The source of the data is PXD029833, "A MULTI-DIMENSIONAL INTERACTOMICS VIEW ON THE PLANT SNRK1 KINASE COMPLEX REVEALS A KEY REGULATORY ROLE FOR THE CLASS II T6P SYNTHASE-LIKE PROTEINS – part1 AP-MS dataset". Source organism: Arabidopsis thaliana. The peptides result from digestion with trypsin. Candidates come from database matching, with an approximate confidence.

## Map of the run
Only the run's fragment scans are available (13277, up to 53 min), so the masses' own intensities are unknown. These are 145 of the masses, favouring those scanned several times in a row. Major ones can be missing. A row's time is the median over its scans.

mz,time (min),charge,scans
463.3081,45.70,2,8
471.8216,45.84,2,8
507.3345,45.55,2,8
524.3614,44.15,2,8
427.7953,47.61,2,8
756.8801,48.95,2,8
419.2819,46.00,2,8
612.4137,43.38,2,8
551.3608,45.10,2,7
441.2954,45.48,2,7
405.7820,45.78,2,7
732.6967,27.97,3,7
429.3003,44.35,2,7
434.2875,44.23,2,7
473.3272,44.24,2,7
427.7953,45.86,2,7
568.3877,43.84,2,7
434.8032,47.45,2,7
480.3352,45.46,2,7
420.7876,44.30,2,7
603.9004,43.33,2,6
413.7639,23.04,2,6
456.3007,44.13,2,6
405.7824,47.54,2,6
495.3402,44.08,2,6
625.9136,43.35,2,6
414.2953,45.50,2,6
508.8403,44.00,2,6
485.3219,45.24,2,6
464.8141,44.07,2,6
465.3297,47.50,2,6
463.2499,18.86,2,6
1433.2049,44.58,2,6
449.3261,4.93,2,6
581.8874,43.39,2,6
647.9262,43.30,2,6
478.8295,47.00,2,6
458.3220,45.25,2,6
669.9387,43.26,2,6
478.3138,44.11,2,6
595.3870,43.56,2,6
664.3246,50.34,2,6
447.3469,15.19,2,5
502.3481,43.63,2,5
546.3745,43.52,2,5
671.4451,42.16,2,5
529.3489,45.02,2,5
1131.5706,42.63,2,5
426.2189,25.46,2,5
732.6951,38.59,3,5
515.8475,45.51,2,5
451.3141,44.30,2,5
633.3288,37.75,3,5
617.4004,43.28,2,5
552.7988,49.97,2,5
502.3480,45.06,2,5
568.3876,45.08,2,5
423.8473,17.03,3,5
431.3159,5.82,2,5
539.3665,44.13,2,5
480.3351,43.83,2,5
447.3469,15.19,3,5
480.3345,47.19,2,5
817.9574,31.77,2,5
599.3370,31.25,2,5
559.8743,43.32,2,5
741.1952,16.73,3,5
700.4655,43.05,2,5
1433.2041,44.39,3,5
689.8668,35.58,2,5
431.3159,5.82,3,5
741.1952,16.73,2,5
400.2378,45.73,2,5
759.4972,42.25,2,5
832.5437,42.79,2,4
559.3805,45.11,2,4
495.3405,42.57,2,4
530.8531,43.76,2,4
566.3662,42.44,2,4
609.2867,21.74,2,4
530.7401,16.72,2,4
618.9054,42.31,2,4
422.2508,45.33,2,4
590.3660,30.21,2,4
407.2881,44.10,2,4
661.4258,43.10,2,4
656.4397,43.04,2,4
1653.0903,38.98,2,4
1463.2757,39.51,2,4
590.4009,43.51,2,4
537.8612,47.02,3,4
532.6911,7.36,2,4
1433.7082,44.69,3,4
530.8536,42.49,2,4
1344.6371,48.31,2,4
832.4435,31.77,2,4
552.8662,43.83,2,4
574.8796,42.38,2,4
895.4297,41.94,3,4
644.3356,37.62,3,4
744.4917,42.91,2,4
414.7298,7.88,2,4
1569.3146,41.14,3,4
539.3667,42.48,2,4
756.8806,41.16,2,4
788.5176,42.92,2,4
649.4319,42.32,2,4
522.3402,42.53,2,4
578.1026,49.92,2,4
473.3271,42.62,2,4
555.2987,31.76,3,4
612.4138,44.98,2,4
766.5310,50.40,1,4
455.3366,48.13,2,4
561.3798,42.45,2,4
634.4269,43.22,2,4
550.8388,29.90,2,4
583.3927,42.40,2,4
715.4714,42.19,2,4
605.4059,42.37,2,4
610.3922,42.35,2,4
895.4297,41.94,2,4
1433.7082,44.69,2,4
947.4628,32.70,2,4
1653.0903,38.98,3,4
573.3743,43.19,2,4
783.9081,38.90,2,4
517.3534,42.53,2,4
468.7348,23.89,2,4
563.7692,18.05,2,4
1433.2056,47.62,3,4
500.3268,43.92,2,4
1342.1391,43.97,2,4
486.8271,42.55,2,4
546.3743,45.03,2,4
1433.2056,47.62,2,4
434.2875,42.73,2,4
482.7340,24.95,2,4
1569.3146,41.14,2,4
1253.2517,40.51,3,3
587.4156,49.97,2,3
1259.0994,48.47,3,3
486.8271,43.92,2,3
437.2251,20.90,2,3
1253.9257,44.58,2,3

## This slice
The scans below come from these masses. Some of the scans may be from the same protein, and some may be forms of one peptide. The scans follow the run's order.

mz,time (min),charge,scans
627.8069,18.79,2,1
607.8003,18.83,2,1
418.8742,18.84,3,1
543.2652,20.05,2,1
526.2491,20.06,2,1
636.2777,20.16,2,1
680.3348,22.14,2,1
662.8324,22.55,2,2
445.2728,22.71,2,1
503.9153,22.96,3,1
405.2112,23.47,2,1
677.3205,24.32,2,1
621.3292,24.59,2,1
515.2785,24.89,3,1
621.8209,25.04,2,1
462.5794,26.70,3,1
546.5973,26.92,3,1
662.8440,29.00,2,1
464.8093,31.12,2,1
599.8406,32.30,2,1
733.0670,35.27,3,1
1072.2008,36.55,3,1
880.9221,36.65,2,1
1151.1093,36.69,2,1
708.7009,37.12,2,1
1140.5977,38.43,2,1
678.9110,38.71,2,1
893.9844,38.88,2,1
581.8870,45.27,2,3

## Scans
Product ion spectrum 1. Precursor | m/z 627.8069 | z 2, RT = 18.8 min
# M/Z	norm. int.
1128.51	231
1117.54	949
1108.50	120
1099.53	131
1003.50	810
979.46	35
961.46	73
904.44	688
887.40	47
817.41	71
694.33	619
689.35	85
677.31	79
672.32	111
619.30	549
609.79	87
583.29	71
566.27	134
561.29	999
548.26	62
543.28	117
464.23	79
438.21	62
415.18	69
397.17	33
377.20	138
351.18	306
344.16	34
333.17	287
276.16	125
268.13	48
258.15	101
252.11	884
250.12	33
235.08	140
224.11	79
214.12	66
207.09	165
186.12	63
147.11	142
Assigned peaks:
mz,ion
147.11,y1
276.16,y2
377.20,y3
464.23,y4
561.29,y5
689.35,y6
817.41,y7
904.44,y8
1003.50,y9
1117.54,y10
252.11,b2
351.18,b3
438.21,b4
566.27,b5
694.33,b6
979.46,b9
1108.50,b10
258.15,y2-H2O
543.28,y5-H2O
672.32,y6-NH3
1099.53,y10-H2O
235.08,b2-NH3
333.17,b3-H2O
548.26,b5-H2O
224.11,a2
619.30,precursor-NH3 2+
186.12,internal NV-CO
214.12,internal NV
344.16,internal SQQ
415.18,internal PSTE
Peptide: HNVSQQPSTEK (99%)

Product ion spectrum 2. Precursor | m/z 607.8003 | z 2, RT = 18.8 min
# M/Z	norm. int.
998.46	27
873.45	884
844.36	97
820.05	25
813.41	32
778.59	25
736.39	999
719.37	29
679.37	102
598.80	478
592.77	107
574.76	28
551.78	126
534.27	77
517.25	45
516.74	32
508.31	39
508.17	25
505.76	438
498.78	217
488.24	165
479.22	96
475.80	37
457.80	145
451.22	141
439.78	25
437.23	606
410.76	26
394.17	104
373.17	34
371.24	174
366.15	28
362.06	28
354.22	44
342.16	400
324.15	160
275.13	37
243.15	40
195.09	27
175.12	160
Assigned peaks:
mz,ion
175.12,y1
371.24,y3
508.31,y4
679.37,y6
736.39,y7
873.45,y8
437.23,y8 2+
505.76,y9 2+
534.27,y10 2+
342.16,b3
479.22,b4
844.36,b8
354.22,y3-NH3
719.37,y7-NH3
324.15,b3-H2O
451.22,a4
598.80,precursor-H2O 2+
195.09,internal GH
275.13,internal HH
366.15,internal HGGN
Peptide: FGHHGGNHPVR (99%)

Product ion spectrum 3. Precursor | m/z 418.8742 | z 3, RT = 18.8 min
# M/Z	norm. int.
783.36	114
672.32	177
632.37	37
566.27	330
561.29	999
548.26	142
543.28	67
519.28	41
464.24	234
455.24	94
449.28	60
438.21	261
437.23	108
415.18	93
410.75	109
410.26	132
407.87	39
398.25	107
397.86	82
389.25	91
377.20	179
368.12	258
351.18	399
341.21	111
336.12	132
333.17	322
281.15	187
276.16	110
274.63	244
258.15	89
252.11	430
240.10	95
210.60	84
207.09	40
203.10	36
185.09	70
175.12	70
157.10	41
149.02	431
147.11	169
The same neutral mass as scan 1, at another charge and at about the same time. Shared peaks include scan 1's b3, b4, b5, y1, y2, y3, y4 and y5.
Assigned peaks:
mz,ion
147.11,y1
276.16,y2
377.20,y3
464.24,y4
561.29,y5
281.15,y5 2+
252.11,b2
351.18,b3
438.21,b4
566.27,b5
258.15,y2-H2O
543.28,y5-H2O
672.32,y6-NH3
333.17,b3-H2O
210.60,b4-H2O 2+
548.26,b5-H2O
274.63,b5-H2O 2+
185.09,internal PS
415.18,internal PSTE
Peptide: HNVSQQPSTEK (99%)

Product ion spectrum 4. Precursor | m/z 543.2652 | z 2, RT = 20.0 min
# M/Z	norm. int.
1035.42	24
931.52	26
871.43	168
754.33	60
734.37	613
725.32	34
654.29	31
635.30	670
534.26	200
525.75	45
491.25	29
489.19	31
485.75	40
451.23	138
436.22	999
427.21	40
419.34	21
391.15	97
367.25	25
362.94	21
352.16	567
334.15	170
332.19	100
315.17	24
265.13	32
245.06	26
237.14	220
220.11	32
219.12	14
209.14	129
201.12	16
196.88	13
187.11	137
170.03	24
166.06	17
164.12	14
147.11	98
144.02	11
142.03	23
Assigned peaks:
mz,ion
147.11,y1
332.19,y3
635.30,y6
734.37,y7
871.43,y8
436.22,y8 2+
485.75,y9 2+
352.16,b3
451.23,b4
754.33,b7
201.12,y2-NH3
315.17,y3-NH3
427.21,y8-H2O 2+
334.15,b3-H2O
187.11,a2
209.14,internal VH-CO
237.14,internal VH
Peptide: DVHVTSDNAK (99%)

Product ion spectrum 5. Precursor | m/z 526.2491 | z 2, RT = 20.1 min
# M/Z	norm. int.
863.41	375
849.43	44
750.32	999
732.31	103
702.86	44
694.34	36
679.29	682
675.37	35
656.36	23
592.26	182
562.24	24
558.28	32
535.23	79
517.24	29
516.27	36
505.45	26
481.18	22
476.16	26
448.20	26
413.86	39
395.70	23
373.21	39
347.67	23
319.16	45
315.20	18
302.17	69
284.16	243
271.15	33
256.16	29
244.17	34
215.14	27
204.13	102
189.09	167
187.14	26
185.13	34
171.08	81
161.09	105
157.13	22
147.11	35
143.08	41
Assigned peaks:
mz,ion
147.11,y1
204.13,y2
319.16,y3
535.23,y5
592.26,y6
679.29,y7
750.32,y8
863.41,y9
189.09,b2
302.17,b3
373.21,b4
732.31,y8-H2O
171.08,b2-H2O
284.16,b3-H2O
161.09,a2
517.24,precursor-H2O 2+
157.13,internal IA-CO
185.13,internal IA
187.14,internal TI-CO
215.14,internal TI
Peptide: STIASGSEDGK (99%)

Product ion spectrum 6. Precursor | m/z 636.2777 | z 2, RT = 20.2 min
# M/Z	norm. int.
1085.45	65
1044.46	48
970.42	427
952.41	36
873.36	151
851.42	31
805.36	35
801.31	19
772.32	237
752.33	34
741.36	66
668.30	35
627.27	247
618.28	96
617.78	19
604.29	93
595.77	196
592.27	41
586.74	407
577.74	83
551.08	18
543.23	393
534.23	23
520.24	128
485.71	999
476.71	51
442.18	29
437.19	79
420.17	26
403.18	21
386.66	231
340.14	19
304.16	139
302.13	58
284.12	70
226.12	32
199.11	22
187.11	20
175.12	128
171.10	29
Assigned peaks:
mz,ion
175.12,y1
304.16,y2
520.24,y4
772.32,y6
386.66,y6 2+
873.36,y7
437.19,y7 2+
970.42,y8
485.71,y8 2+
1085.45,y9
543.23,y9 2+
586.74,y10 2+
187.11,b2
302.13,b3
752.33,b7
952.41,y8-H2O
476.71,y8-H2O 2+
534.23,y9-H2O 2+
577.74,y10-H2O 2+
284.12,b3-H2O
627.27,precursor-H2O 2+
199.11,internal PT
Peptide: VSDPTHDSEER (99%)

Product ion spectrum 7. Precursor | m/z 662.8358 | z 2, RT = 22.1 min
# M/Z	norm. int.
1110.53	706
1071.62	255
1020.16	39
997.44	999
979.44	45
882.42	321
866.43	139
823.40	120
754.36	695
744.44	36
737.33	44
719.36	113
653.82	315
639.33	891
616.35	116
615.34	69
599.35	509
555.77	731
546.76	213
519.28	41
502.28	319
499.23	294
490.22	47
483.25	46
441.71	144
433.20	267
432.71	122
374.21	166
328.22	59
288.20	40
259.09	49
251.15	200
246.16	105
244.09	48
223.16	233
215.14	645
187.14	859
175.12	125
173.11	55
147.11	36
Assigned peaks:
mz,ion
175.12,y1
246.16,y2
374.21,y3
502.28,y4
639.33,y5
754.36,y6
882.42,y7
441.71,y7 2+
997.44,y8
499.23,y8 2+
1110.53,y9
555.77,y9 2+
215.14,b2
328.22,b3
823.40,b7
737.33,y6-NH3
433.20,y7-NH3 2+
979.44,y8-H2O
490.22,y8-H2O 2+
546.76,y9-H2O 2+
187.14,a2
653.82,precursor-H2O 2+
244.09,internal DQ
Peptide: TLIDQN(deam)HQQAR (99%)

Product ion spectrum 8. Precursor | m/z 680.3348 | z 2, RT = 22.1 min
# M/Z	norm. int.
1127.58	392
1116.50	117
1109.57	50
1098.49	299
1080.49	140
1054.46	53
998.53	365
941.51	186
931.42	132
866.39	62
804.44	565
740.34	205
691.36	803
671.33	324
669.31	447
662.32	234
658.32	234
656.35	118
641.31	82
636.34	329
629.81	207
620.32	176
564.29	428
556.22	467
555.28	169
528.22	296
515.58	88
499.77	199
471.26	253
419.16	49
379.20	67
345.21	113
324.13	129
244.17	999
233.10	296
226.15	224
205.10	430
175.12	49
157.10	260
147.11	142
Assigned peaks:
mz,ion
147.11,y1
244.17,y2
345.21,y3
620.32,y6
691.36,y7
804.44,y8
941.51,y9
471.26,y9 2+
998.53,y10
499.77,y10 2+
1127.58,y11
564.29,y11 2+
629.81,y12 2+
233.10,b2
419.16,b4
556.22,b5
669.31,b6
740.34,b7
1116.50,b11
226.15,y2-H2O
1109.57,y11-H2O
555.28,y11-H2O 2+
1098.49,b11-H2O
205.10,a2
528.22,a5
641.31,a6
671.33,precursor-H2O 2+
324.13,internal EGH
Peptide: TMEGHIASTSTPK (75%)

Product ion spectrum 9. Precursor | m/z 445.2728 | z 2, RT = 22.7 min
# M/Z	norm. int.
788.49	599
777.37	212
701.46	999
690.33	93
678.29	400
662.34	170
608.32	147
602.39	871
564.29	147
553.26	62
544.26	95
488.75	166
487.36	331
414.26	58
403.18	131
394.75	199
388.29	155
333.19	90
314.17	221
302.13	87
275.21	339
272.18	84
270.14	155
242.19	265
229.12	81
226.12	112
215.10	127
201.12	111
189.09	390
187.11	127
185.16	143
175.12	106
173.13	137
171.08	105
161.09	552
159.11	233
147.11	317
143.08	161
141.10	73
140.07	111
Assigned peaks:
mz,ion
147.11,y1
275.21,y2
388.29,y3
487.36,y4
602.39,y5
701.46,y6
788.49,y7
394.75,y7 2+
189.09,b2
403.18,b4
171.08,b2-H2O
270.14,b3-H2O
161.09,a2
159.11,internal SV-CO
187.11,internal SV
215.10,internal VD
242.19,internal LK
302.13,internal SVD
314.17,internal VDV
Peptide: TSVDVLKK (99%)

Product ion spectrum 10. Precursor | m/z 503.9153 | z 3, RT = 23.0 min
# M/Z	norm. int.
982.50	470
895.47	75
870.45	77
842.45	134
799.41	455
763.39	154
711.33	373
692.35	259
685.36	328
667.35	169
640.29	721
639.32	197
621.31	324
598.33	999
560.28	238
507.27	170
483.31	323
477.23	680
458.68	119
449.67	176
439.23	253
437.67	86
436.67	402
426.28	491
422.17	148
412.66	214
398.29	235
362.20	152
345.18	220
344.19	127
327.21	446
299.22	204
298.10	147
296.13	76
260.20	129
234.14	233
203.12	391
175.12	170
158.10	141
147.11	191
Assigned peaks:
mz,ion
147.11,y1
234.14,y2
362.20,y3
477.23,y4
640.29,y5
711.33,y6
327.21,b3
426.28,b4
483.31,b5
598.33,b6
685.36,b7
799.41,b8
870.45,b9
344.19,y3-H2O
345.18,y3-NH3
667.35,b7-H2O
299.22,a3
398.29,a4
842.45,a9
Peptide: RGIVGDSNAYDQSK (99%)
Probably mixed in: EDAANNFAR (2+), giving y1 175.12, y4 507.27, y5 621.31, y6 692.35, y7 763.39

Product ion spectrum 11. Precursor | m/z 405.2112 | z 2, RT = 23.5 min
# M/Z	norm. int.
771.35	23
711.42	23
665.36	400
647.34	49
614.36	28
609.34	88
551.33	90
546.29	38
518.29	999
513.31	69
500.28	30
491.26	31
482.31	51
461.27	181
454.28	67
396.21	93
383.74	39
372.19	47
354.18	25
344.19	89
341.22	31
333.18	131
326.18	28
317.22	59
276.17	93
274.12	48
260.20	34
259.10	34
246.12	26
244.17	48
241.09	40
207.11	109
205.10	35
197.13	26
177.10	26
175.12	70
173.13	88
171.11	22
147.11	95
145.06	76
Assigned peaks:
mz,ion
147.11,y1
260.20,y2
317.22,y3
461.27,y5
518.29,y6
665.36,y7
333.18,y7 2+
145.06,b2
500.28,y6-H2O
647.34,y7-H2O
274.12,b3-H2O
396.21,precursor-H2O 2+
171.11,internal GL
177.10,internal FG-CO
205.10,internal FG
259.10,internal GGSG
Peptide: GSFGGSGLK (99%)

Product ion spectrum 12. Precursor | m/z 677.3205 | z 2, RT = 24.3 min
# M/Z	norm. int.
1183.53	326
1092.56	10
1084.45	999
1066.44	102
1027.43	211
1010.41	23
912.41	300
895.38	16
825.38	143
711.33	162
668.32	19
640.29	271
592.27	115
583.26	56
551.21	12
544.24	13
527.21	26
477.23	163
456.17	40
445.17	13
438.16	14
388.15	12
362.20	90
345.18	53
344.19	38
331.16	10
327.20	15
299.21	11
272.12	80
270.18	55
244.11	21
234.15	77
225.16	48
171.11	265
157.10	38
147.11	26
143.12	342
Compared with scan 10, this peptide measures about 156.10 Da lighter. Recurring here: scan 10's y1, y2, y3, y4, y5 and y6. Shifted by that mass: that scan's b3 to 171.11 (b2 here), b4 to 270.18 (b3 here), b5 to 327.20 (b4 here).
Assigned peaks:
mz,ion
147.11,y1
234.15,y2
362.20,y3
477.23,y4
640.29,y5
711.33,y6
825.38,y7
912.41,y8
1027.43,y9
1084.45,y10
1183.53,y11
592.27,y11 2+
171.11,b2
270.18,b3
327.20,b4
344.19,y3-H2O
345.18,y3-NH3
895.38,y8-NH3
1010.41,y9-NH3
1066.44,y10-H2O
583.26,y11-H2O 2+
143.12,a2
299.21,a4
157.10,internal VG
272.12,internal VGD
388.15,internal DSNA
Peptide: GIVGDSNAYDQSK (99%)

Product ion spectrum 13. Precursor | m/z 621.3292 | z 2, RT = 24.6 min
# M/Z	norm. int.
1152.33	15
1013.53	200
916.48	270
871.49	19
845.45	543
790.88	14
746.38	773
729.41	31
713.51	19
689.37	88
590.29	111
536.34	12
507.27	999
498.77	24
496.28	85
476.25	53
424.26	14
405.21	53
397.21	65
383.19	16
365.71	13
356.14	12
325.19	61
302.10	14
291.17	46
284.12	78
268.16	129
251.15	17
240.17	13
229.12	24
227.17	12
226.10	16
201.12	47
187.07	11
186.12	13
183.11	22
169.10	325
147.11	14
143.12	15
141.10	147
Assigned peaks:
mz,ion
147.11,y1
291.17,y3
405.21,y4
476.25,y5
590.29,y6
689.37,y7
746.38,y8
845.45,y9
916.48,y10
1013.53,y11
507.27,y11 2+
229.12,b2
397.21,b4
496.28,b5
186.12,y2-H2O
498.77,y11-NH3 2+
201.12,a2
141.10,internal PA-CO
169.10,internal PA
268.16,internal PAV
284.12,internal DPA
325.19,internal PAVG
383.19,internal DPAV
424.26,internal PAVGV
Peptide: LDPAVGVNANSGK (99%)

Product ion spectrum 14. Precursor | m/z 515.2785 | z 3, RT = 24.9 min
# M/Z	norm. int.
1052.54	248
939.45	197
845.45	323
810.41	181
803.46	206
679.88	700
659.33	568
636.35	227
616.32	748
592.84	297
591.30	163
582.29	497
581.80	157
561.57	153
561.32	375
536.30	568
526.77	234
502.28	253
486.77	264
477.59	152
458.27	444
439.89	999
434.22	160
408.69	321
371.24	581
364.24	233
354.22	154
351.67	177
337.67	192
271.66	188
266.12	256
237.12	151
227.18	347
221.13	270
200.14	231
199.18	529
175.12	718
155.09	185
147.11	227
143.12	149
Assigned peaks:
mz,ion
175.12,y1
371.24,y3
502.28,y4
616.32,y5
810.41,y7
939.45,y8
1052.54,y9
526.77,y9 2+
659.33,y11 2+
439.89,y11 3+
477.59,y12 3+
227.18,b2
364.24,b3
354.22,y3-NH3
581.80,y10-H2O 2+
582.29,y10-NH3 2+
199.18,a2
266.12,internal HQ
Peptide: LLHQLEGHNMPVR (99%)

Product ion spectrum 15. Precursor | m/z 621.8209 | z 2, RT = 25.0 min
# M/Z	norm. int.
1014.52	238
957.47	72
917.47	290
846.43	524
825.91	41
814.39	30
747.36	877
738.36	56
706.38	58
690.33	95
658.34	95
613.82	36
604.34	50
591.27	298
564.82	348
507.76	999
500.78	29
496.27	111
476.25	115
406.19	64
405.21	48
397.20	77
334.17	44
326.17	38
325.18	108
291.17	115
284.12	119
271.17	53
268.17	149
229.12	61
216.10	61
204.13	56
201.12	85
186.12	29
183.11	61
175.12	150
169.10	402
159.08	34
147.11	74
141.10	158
Compared with scan 13, the neutral mass is about 0.98 Da heavier. The peaks in common include scan 13's b2, b4, b5, y1, y3, y4 and y5. Moved by the same mass: scan 13's y6 to 591.27, y8 to 747.36, y9 to 846.43, y10 to 917.47, y11 to 1014.52.
Assigned peaks:
mz,ion
147.11,y1
204.13,y2
291.17,y3
405.21,y4
476.25,y5
591.27,y6
690.33,y7
747.36,y8
846.43,y9
917.47,y10
1014.52,y11
507.76,y11 2+
229.12,b2
326.17,b3
397.20,b4
496.27,b5
186.12,y2-H2O
201.12,a2
141.10,internal PA-CO
169.10,internal PA
268.17,internal PAV
284.12,internal DPA
Peptide: LDPAVGVN(deam)ANSGK (95%)

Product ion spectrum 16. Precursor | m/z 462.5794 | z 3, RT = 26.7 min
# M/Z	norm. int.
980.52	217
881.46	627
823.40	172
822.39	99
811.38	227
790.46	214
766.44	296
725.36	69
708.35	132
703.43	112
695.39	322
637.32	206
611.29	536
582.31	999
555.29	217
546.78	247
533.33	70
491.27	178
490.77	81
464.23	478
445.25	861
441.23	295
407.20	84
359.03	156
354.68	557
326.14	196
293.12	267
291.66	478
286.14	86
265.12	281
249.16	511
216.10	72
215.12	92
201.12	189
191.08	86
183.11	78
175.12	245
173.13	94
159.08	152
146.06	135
Assigned peaks:
mz,ion
175.12,y1
445.25,y5
582.31,y6
291.66,y6 2+
695.39,y7
881.46,y9
441.23,y9 2+
980.52,y10
490.77,y10 2+
555.29,y11 2+
249.16,a2
265.12,internal YE-CO
286.14,internal VDA
293.12,internal YE
Peptide: IYEVDALHGGGVR (99%)

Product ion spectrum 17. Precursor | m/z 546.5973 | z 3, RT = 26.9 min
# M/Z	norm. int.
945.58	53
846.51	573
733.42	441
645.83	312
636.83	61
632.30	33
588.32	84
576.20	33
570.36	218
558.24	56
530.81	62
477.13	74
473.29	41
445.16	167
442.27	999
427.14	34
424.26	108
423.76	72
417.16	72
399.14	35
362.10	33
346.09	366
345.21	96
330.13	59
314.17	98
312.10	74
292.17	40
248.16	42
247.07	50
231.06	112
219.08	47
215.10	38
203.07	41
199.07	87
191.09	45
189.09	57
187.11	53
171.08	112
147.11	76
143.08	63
Assigned peaks:
mz,ion
147.11,y1
248.16,y2
345.21,y3
442.27,y4
570.36,y5
733.42,y6
846.51,y7
423.76,y7 2+
945.58,y8
473.29,y8 2+
530.81,y9 2+
588.32,y10 2+
645.83,y11 2+
424.26,y4-H2O
636.83,y11-H2O 2+
199.07,b2-H2O
189.09,a2
187.11,internal DV-CO
191.09,internal SM-CO
203.07,internal DD-CO
215.10,internal DV
219.08,internal SM
231.06,internal DD
247.07,internal MD
292.17,internal YK
330.13,internal DDV
346.09,internal DDD
362.10,internal MDD
445.16,internal DDDV
477.13,internal MDDD
Peptide: ESMDDDVLYKPPTK (99%)

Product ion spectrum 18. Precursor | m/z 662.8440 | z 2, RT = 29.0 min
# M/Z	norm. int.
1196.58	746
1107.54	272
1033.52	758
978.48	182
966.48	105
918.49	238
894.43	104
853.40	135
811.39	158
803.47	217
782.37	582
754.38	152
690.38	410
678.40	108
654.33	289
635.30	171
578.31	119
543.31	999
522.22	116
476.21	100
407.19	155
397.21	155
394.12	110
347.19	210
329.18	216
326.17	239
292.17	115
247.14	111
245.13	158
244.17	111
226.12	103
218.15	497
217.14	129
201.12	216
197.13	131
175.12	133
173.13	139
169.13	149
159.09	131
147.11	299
Assigned peaks:
mz,ion
147.11,y1
218.15,y2
347.19,y3
543.31,y5
690.38,y6
803.47,y7
918.49,y8
1033.52,y9
1196.58,y10
292.17,b2
407.19,b3
522.22,b4
635.30,b5
782.37,b6
978.48,b8
1107.54,b9
201.12,y2-NH3
329.18,y3-H2O
754.38,a6
654.33,precursor-NH3 2+
169.13,internal PV-CO
197.13,internal PV
245.13,internal FP
326.17,internal PVE
394.12,internal YDD
397.21,internal PVEA
Peptide: KYDDLFPVEAK (99%)

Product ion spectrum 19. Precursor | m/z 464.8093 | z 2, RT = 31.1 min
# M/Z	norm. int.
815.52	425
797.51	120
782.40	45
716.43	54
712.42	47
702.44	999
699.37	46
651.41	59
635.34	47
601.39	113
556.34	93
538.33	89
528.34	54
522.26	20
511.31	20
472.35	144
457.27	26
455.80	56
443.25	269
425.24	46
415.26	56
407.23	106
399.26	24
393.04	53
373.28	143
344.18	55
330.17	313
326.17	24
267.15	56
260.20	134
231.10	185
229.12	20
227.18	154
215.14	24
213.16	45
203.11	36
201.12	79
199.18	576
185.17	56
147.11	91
Assigned peaks:
mz,ion
147.11,y1
260.20,y2
373.28,y3
472.35,y4
601.39,y5
702.44,y6
815.52,y7
227.18,b2
457.27,b4
556.34,b5
797.51,y7-H2O
399.26,y7-H2O 2+
538.33,b5-H2O
651.41,b6-H2O
199.18,a2
528.34,a5
455.80,precursor-H2O 2+
185.17,internal VL-CO
201.12,internal EV-CO
213.16,internal VL
215.14,internal LT
229.12,internal EV
231.10,internal TE
326.17,internal LTE-H2O
330.17,internal TEV
344.18,internal LTE
443.25,internal LTEV
Peptide: ILTEVLLK (99%)

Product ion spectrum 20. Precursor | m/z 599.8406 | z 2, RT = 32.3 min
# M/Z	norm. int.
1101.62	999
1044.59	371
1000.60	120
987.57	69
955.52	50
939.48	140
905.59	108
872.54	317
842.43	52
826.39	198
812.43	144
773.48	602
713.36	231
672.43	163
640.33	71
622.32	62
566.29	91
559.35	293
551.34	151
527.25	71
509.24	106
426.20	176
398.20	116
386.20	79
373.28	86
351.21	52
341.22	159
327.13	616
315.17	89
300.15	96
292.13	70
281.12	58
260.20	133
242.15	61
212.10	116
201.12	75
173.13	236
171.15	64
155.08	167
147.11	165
Assigned peaks:
mz,ion
147.11,y1
260.20,y2
373.28,y3
559.35,y5
672.43,y6
773.48,y7
872.54,y8
987.57,y9
1044.59,y10
1101.62,y11
155.08,b2
212.10,b3
327.13,b4
426.20,b5
527.25,b6
640.33,b7
826.39,b9
939.48,b10
509.24,b6-H2O
622.32,b7-H2O
398.20,a5
173.13,internal VT-CO
201.12,internal VT
300.15,internal IGE
Peptide: PGGDVTIGELLK (99%)

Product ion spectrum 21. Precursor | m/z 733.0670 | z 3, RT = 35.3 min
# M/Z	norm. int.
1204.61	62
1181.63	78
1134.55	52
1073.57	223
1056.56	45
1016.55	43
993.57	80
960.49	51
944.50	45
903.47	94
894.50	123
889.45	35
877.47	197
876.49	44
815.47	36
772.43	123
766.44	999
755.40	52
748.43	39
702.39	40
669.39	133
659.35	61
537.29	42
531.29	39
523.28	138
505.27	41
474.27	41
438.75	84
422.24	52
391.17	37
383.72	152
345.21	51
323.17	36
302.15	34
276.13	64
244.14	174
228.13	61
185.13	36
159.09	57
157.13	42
Assigned peaks:
mz,ion
345.21,y3
669.39,y6
766.44,y7
383.72,y7 2+
894.50,y8
993.57,y9
1181.63,y11
185.13,b2
531.29,b5
659.35,b6
772.43,b7
903.47,b8
1016.55,b9
1073.57,b10
1204.61,b11
748.43,y7-H2O
876.49,y8-H2O
877.47,y8-NH3
438.75,y8-H2O 2+
1056.56,b10-NH3
157.13,a2
228.13,internal VQ
276.13,internal FQ
302.15,internal MLG
323.17,internal QPP
422.24,internal VQPP
523.28,internal PPQVT
Peptide: ALFQAQIMLGMVQPPQVTPK (99%)

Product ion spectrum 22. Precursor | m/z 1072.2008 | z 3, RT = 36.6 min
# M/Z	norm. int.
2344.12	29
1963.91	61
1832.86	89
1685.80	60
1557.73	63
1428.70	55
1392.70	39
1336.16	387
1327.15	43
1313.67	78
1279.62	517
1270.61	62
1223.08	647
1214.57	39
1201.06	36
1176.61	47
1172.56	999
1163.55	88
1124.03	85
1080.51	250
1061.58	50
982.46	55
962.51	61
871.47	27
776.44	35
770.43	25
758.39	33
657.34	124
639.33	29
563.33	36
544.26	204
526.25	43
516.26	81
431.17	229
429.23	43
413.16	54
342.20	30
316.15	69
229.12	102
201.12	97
Assigned peaks:
mz,ion
563.33,y4
776.44,y6
962.51,y7
1061.58,y8
1176.61,y9
1313.67,y10
1428.70,y11
1557.73,y12
1685.80,y13
1832.86,y14
1963.91,y15
982.46,y15 2+
1080.51,y17 2+
1124.03,y18 2+
2344.12,y19
1172.56,y19 2+
1223.08,y20 2+
1279.62,y21 2+
1336.16,y22 2+
1392.70,y23 2+
229.12,b2
316.15,b3
431.17,b4
544.26,b5
657.34,b6
770.43,b7
871.47,b8
1163.55,y19-H2O 2+
1214.57,y20-NH3 2+
1270.61,y21-H2O 2+
1327.15,y22-H2O 2+
413.16,b4-H2O
526.25,b5-H2O
639.33,b6-H2O
201.12,a2
516.26,a5
342.20,internal DII
429.23,internal LSDI
Peptide: DLSDIIITPSPVMFQEDHDVWNVQLFR (99%)

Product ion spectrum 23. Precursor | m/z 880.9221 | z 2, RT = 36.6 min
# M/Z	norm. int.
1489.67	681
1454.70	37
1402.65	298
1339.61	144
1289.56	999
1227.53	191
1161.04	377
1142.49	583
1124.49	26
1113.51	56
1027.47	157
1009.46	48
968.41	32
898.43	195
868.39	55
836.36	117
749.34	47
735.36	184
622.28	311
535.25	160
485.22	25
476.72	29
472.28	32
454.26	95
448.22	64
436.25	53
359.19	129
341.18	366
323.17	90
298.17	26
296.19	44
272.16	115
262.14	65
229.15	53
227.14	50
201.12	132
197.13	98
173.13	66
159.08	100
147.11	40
Assigned peaks:
mz,ion
147.11,y1
262.14,y2
448.22,y3
535.25,y4
622.28,y5
735.36,y6
898.43,y7
1027.47,y8
1142.49,y9
1289.56,y10
1402.65,y11
1489.67,y12
159.08,b2
272.16,b3
359.19,b4
1009.46,y8-H2O
1124.49,y9-H2O
341.18,b4-H2O
454.26,b5-H2O
173.13,internal IS-CO
201.12,internal IS
Peptide: SAISLFDEYLSSWDK (99%)

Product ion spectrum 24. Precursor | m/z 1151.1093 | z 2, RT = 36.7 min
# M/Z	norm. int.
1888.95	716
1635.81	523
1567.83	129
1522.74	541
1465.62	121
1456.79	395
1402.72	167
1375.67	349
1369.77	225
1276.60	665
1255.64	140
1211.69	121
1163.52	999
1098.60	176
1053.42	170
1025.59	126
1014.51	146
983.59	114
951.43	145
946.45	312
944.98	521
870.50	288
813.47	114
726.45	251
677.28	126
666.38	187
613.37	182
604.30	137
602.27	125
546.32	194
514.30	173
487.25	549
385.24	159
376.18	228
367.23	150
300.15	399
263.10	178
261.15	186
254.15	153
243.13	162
Assigned peaks:
mz,ion
261.15,y2
487.25,y4
602.27,y5
951.43,y8
1163.52,y10
1276.60,y11
1375.67,y12
1522.74,y13
1635.81,y14
1888.95,y17
944.98,y17 2+
243.13,b2
300.15,b3
666.38,b7
1025.59,b10
254.15,internal PGV
367.23,internal LPGV
514.30,internal PGVLF
613.37,internal PGVLFV
677.28,internal PDSYVD
Peptide: LEGLPGVLFVLPDSYVDPENK (99%)

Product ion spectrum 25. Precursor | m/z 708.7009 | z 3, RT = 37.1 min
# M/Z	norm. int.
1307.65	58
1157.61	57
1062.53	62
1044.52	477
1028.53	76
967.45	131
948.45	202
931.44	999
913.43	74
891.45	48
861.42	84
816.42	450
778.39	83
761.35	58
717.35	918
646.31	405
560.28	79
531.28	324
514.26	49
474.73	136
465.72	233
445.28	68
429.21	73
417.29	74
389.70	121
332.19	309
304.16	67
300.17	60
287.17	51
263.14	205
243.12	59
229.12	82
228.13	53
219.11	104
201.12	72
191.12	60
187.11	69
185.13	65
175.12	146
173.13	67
Assigned peaks:
mz,ion
175.12,y1
304.16,y2
531.28,y4
646.31,y5
717.35,y6
816.42,y7
931.44,y8
1044.52,y9
1157.61,y10
219.11,b2
560.28,b5
778.39,b7
1307.65,b12
514.26,y4-NH3
913.43,y8-H2O
300.17,b3-H2O
429.21,b4-NH3
761.35,b7-NH3
861.42,b8-H2O
948.45,b9-H2O
191.12,a2
173.13,internal SL-CO
201.12,internal SL
228.13,internal VQ
229.12,internal LD
Peptide: FAVQNFATSLLDVADNLER as its M+1 isotope (99%)

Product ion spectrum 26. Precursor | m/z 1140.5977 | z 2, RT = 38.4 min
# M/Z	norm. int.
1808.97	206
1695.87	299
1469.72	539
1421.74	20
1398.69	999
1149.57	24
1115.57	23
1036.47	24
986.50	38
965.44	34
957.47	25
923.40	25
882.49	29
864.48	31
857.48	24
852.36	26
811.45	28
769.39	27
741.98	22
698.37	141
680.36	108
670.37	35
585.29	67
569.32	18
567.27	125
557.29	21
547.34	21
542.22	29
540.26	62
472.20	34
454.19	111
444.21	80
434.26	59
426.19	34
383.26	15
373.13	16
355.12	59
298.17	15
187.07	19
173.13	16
Assigned peaks:
mz,ion
434.26,y4
547.34,y5
857.48,y7
986.50,y8
1115.57,y9
1398.69,y11
1469.72,y12
1695.87,y14
1808.97,y15
187.07,b2
373.13,b4
472.20,b5
585.29,b6
698.37,b7
811.45,b8
882.49,b9
355.12,b4-H2O
454.19,b5-H2O
567.27,b6-H2O
680.36,b7-H2O
864.48,b9-H2O
444.21,a5
557.29,a6
670.37,a7
383.26,internal GVLL
542.22,internal PWEE
Peptide: EGEGVLLLAPWEEYFLSSIK (99%)

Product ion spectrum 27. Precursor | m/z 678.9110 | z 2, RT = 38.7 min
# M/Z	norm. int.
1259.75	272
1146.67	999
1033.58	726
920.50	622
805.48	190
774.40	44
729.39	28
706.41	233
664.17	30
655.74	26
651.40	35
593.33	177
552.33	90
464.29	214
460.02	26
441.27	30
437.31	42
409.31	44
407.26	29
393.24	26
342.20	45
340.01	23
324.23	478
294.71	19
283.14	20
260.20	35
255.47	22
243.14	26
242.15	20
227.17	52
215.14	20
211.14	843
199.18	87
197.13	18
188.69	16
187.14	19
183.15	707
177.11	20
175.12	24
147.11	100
Assigned peaks:
mz,ion
147.11,y1
260.20,y2
407.26,y3
464.29,y4
593.33,y5
706.41,y6
805.48,y7
920.50,y8
1033.58,y9
1146.67,y10
1259.75,y11
211.14,b2
324.23,b3
437.31,b4
552.33,b5
651.40,b6
183.15,a2
409.31,a4
199.18,internal LL-CO
227.17,internal LL
342.20,internal LLD
441.27,internal LLDV
Peptide: PLLLDVLEGFLK (99%)

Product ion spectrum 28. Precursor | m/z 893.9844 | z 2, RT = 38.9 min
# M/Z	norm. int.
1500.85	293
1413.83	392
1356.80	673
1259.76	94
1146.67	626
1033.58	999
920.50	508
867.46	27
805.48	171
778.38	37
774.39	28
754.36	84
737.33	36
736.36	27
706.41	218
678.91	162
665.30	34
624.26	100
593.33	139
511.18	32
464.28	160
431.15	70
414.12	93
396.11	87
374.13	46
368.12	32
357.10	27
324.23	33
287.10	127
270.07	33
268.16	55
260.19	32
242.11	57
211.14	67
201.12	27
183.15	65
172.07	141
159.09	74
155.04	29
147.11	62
Compared with scan 27, the neutral mass is about 430.15 Da heavier. Recurring here: that scan's y4, y5, y6, y7, y8, y9, y10 and y11. Moved by the same mass: scan 27's b3 to 754.36 (b8 here), b4 to 867.46 (b9 here).
Assigned peaks:
mz,ion
147.11,y1
260.19,y2
464.28,y4
593.33,y5
706.41,y6
805.48,y7
920.50,y8
1033.58,y9
1146.67,y10
1259.76,y11
1356.80,y12
678.91,y12 2+
1413.83,y13
1500.85,y14
172.07,b2
287.10,b3
374.13,b4
431.15,b5
754.36,b8
867.46,b9
155.04,b2-NH3
270.07,b3-NH3
357.10,b4-NH3
414.12,b5-NH3
511.18,b6-NH3
624.26,b7-NH3
736.36,b8-H2O
183.15,internal PL-CO
211.14,internal PL
268.16,internal GPL
324.23,internal PLL
Peptide: NGDSGPLLLDVLEGFLK (99%)

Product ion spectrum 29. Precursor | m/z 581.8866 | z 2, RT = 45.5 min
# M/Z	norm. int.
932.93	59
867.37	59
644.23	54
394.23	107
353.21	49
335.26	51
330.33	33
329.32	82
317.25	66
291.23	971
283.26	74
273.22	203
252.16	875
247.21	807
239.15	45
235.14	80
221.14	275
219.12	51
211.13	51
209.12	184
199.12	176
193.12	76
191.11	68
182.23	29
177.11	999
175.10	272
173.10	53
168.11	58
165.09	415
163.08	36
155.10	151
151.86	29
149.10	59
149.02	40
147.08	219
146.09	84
Assigned peaks: nothing assigned
Peptide: no peptide assigned

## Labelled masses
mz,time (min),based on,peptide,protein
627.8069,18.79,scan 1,HNVSQQPSTEK,Cyclin-like protein (F4I6U7)
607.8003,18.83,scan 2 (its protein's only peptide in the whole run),FGHHGGNHPVR,CARA (rests on one peptide)
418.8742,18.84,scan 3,HNVSQQPSTEK,Cyclin-like protein (F4I6U7)
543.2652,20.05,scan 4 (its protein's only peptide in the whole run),DVHVTSDNAK,Similarity to unknown protein (Q9FGG0) (rests on one peptide)
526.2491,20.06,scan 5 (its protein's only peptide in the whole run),STIASGSEDGK,SEC13A (rests on one peptide)
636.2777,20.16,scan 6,VSDPTHDSEER,hypothetical protein (A0A178WDD2)
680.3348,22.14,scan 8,TMEGHIASTSTPK (uncertain),-
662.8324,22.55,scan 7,TLIDQN(deam)HQQAR,ESP1 (A0A178W8Y4)
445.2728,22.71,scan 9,TSVDVLKK,PLDALPHA1
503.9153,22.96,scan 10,RGIVGDSNAYDQSK,AT3G21215 protein (Q9ASW4)
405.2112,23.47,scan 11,GSFGGSGLK,F9L1.21 protein (Q9XI42)
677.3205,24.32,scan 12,GIVGDSNAYDQSK,AT3G21215 protein (Q9ASW4)
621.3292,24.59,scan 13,LDPAVGVNANSGK,Cyclin-like protein (F4I6U7)
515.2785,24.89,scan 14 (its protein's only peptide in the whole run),LLHQLEGHNMPVR,VIP3 (rests on one peptide)
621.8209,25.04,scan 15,LDPAVGVN(deam)ANSGK,Cyclin-like protein (F4I6U7)
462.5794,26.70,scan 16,IYEVDALHGGGVR,PLDALPHA1
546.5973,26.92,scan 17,ESMDDDVLYKPPTK,Cyclin-like protein (F4I6U7)
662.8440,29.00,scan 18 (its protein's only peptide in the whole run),KYDDLFPVEAK,hypothetical protein (A0A7G2E904) (rests on one peptide)
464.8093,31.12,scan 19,ILTEVLLK,Cyclin-like protein (F4I6U7)
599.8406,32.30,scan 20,PGGDVTIGELLK,PLDALPHA1
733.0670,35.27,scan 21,ALFQAQIMLGMVQPPQVTPK,ESP1 (A0A178W8Y4)
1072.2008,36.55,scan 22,DLSDIIITPSPVMFQEDHDVWNVQLFR,PLDALPHA1
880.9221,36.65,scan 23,SAISLFDEYLSSWDK,SVR1
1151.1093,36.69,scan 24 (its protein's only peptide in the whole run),LEGLPGVLFVLPDSYVDPENK,MORF2 (rests on one peptide)
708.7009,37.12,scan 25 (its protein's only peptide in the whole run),FAVQNFATSLLDVADNLER as its M+1 isotope,Mge1 (rests on one peptide)
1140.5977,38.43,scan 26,EGEGVLLLAPWEEYFLSSIK,RNA helicase (A0A7G2FC71)
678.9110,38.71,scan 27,PLLLDVLEGFLK,TON1A (or a close relative)
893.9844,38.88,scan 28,NGDSGPLLLDVLEGFLK,TON1A
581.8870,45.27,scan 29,"likely an ethoxylated polymer, one of a series with steps of C2H4O",-

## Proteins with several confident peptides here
- Scans 1, 3, 13, 15, 17 and 19: 4 peptides of Cyclin-like protein (At1g70620, F4I6U7). These scans cover residues 417-430, 468-475, 581-591 and 603-615 of its 957 residues.
- Scans 7 and 21: 2 peptides of ESP1 (AXX17_At1g68120, A0A178W8Y4). These scans cover residues 33-43 and 55-74 of its 388 residues.
- Scans 9, 16, 20 and 22: 4 peptides of Phospholipase D alpha 1 (PLDALPHA1, Q38882). These scans cover residues 14-26, 248-259, 277-284 and 442-468 of its 810 residues.
- Scans 10 and 12: 2 peptides of AT3G21215 protein (At3g21215, Q9ASW4). These scans cover residues 142-155 of its 339 residues.
- Scans 27 and 28: 2 peptides of Protein TONNEAU 1a (TON1A, Q9FQ25). These scans cover residues 126-142 of its 260 residues. 1 of the peptides could also come from a close relative.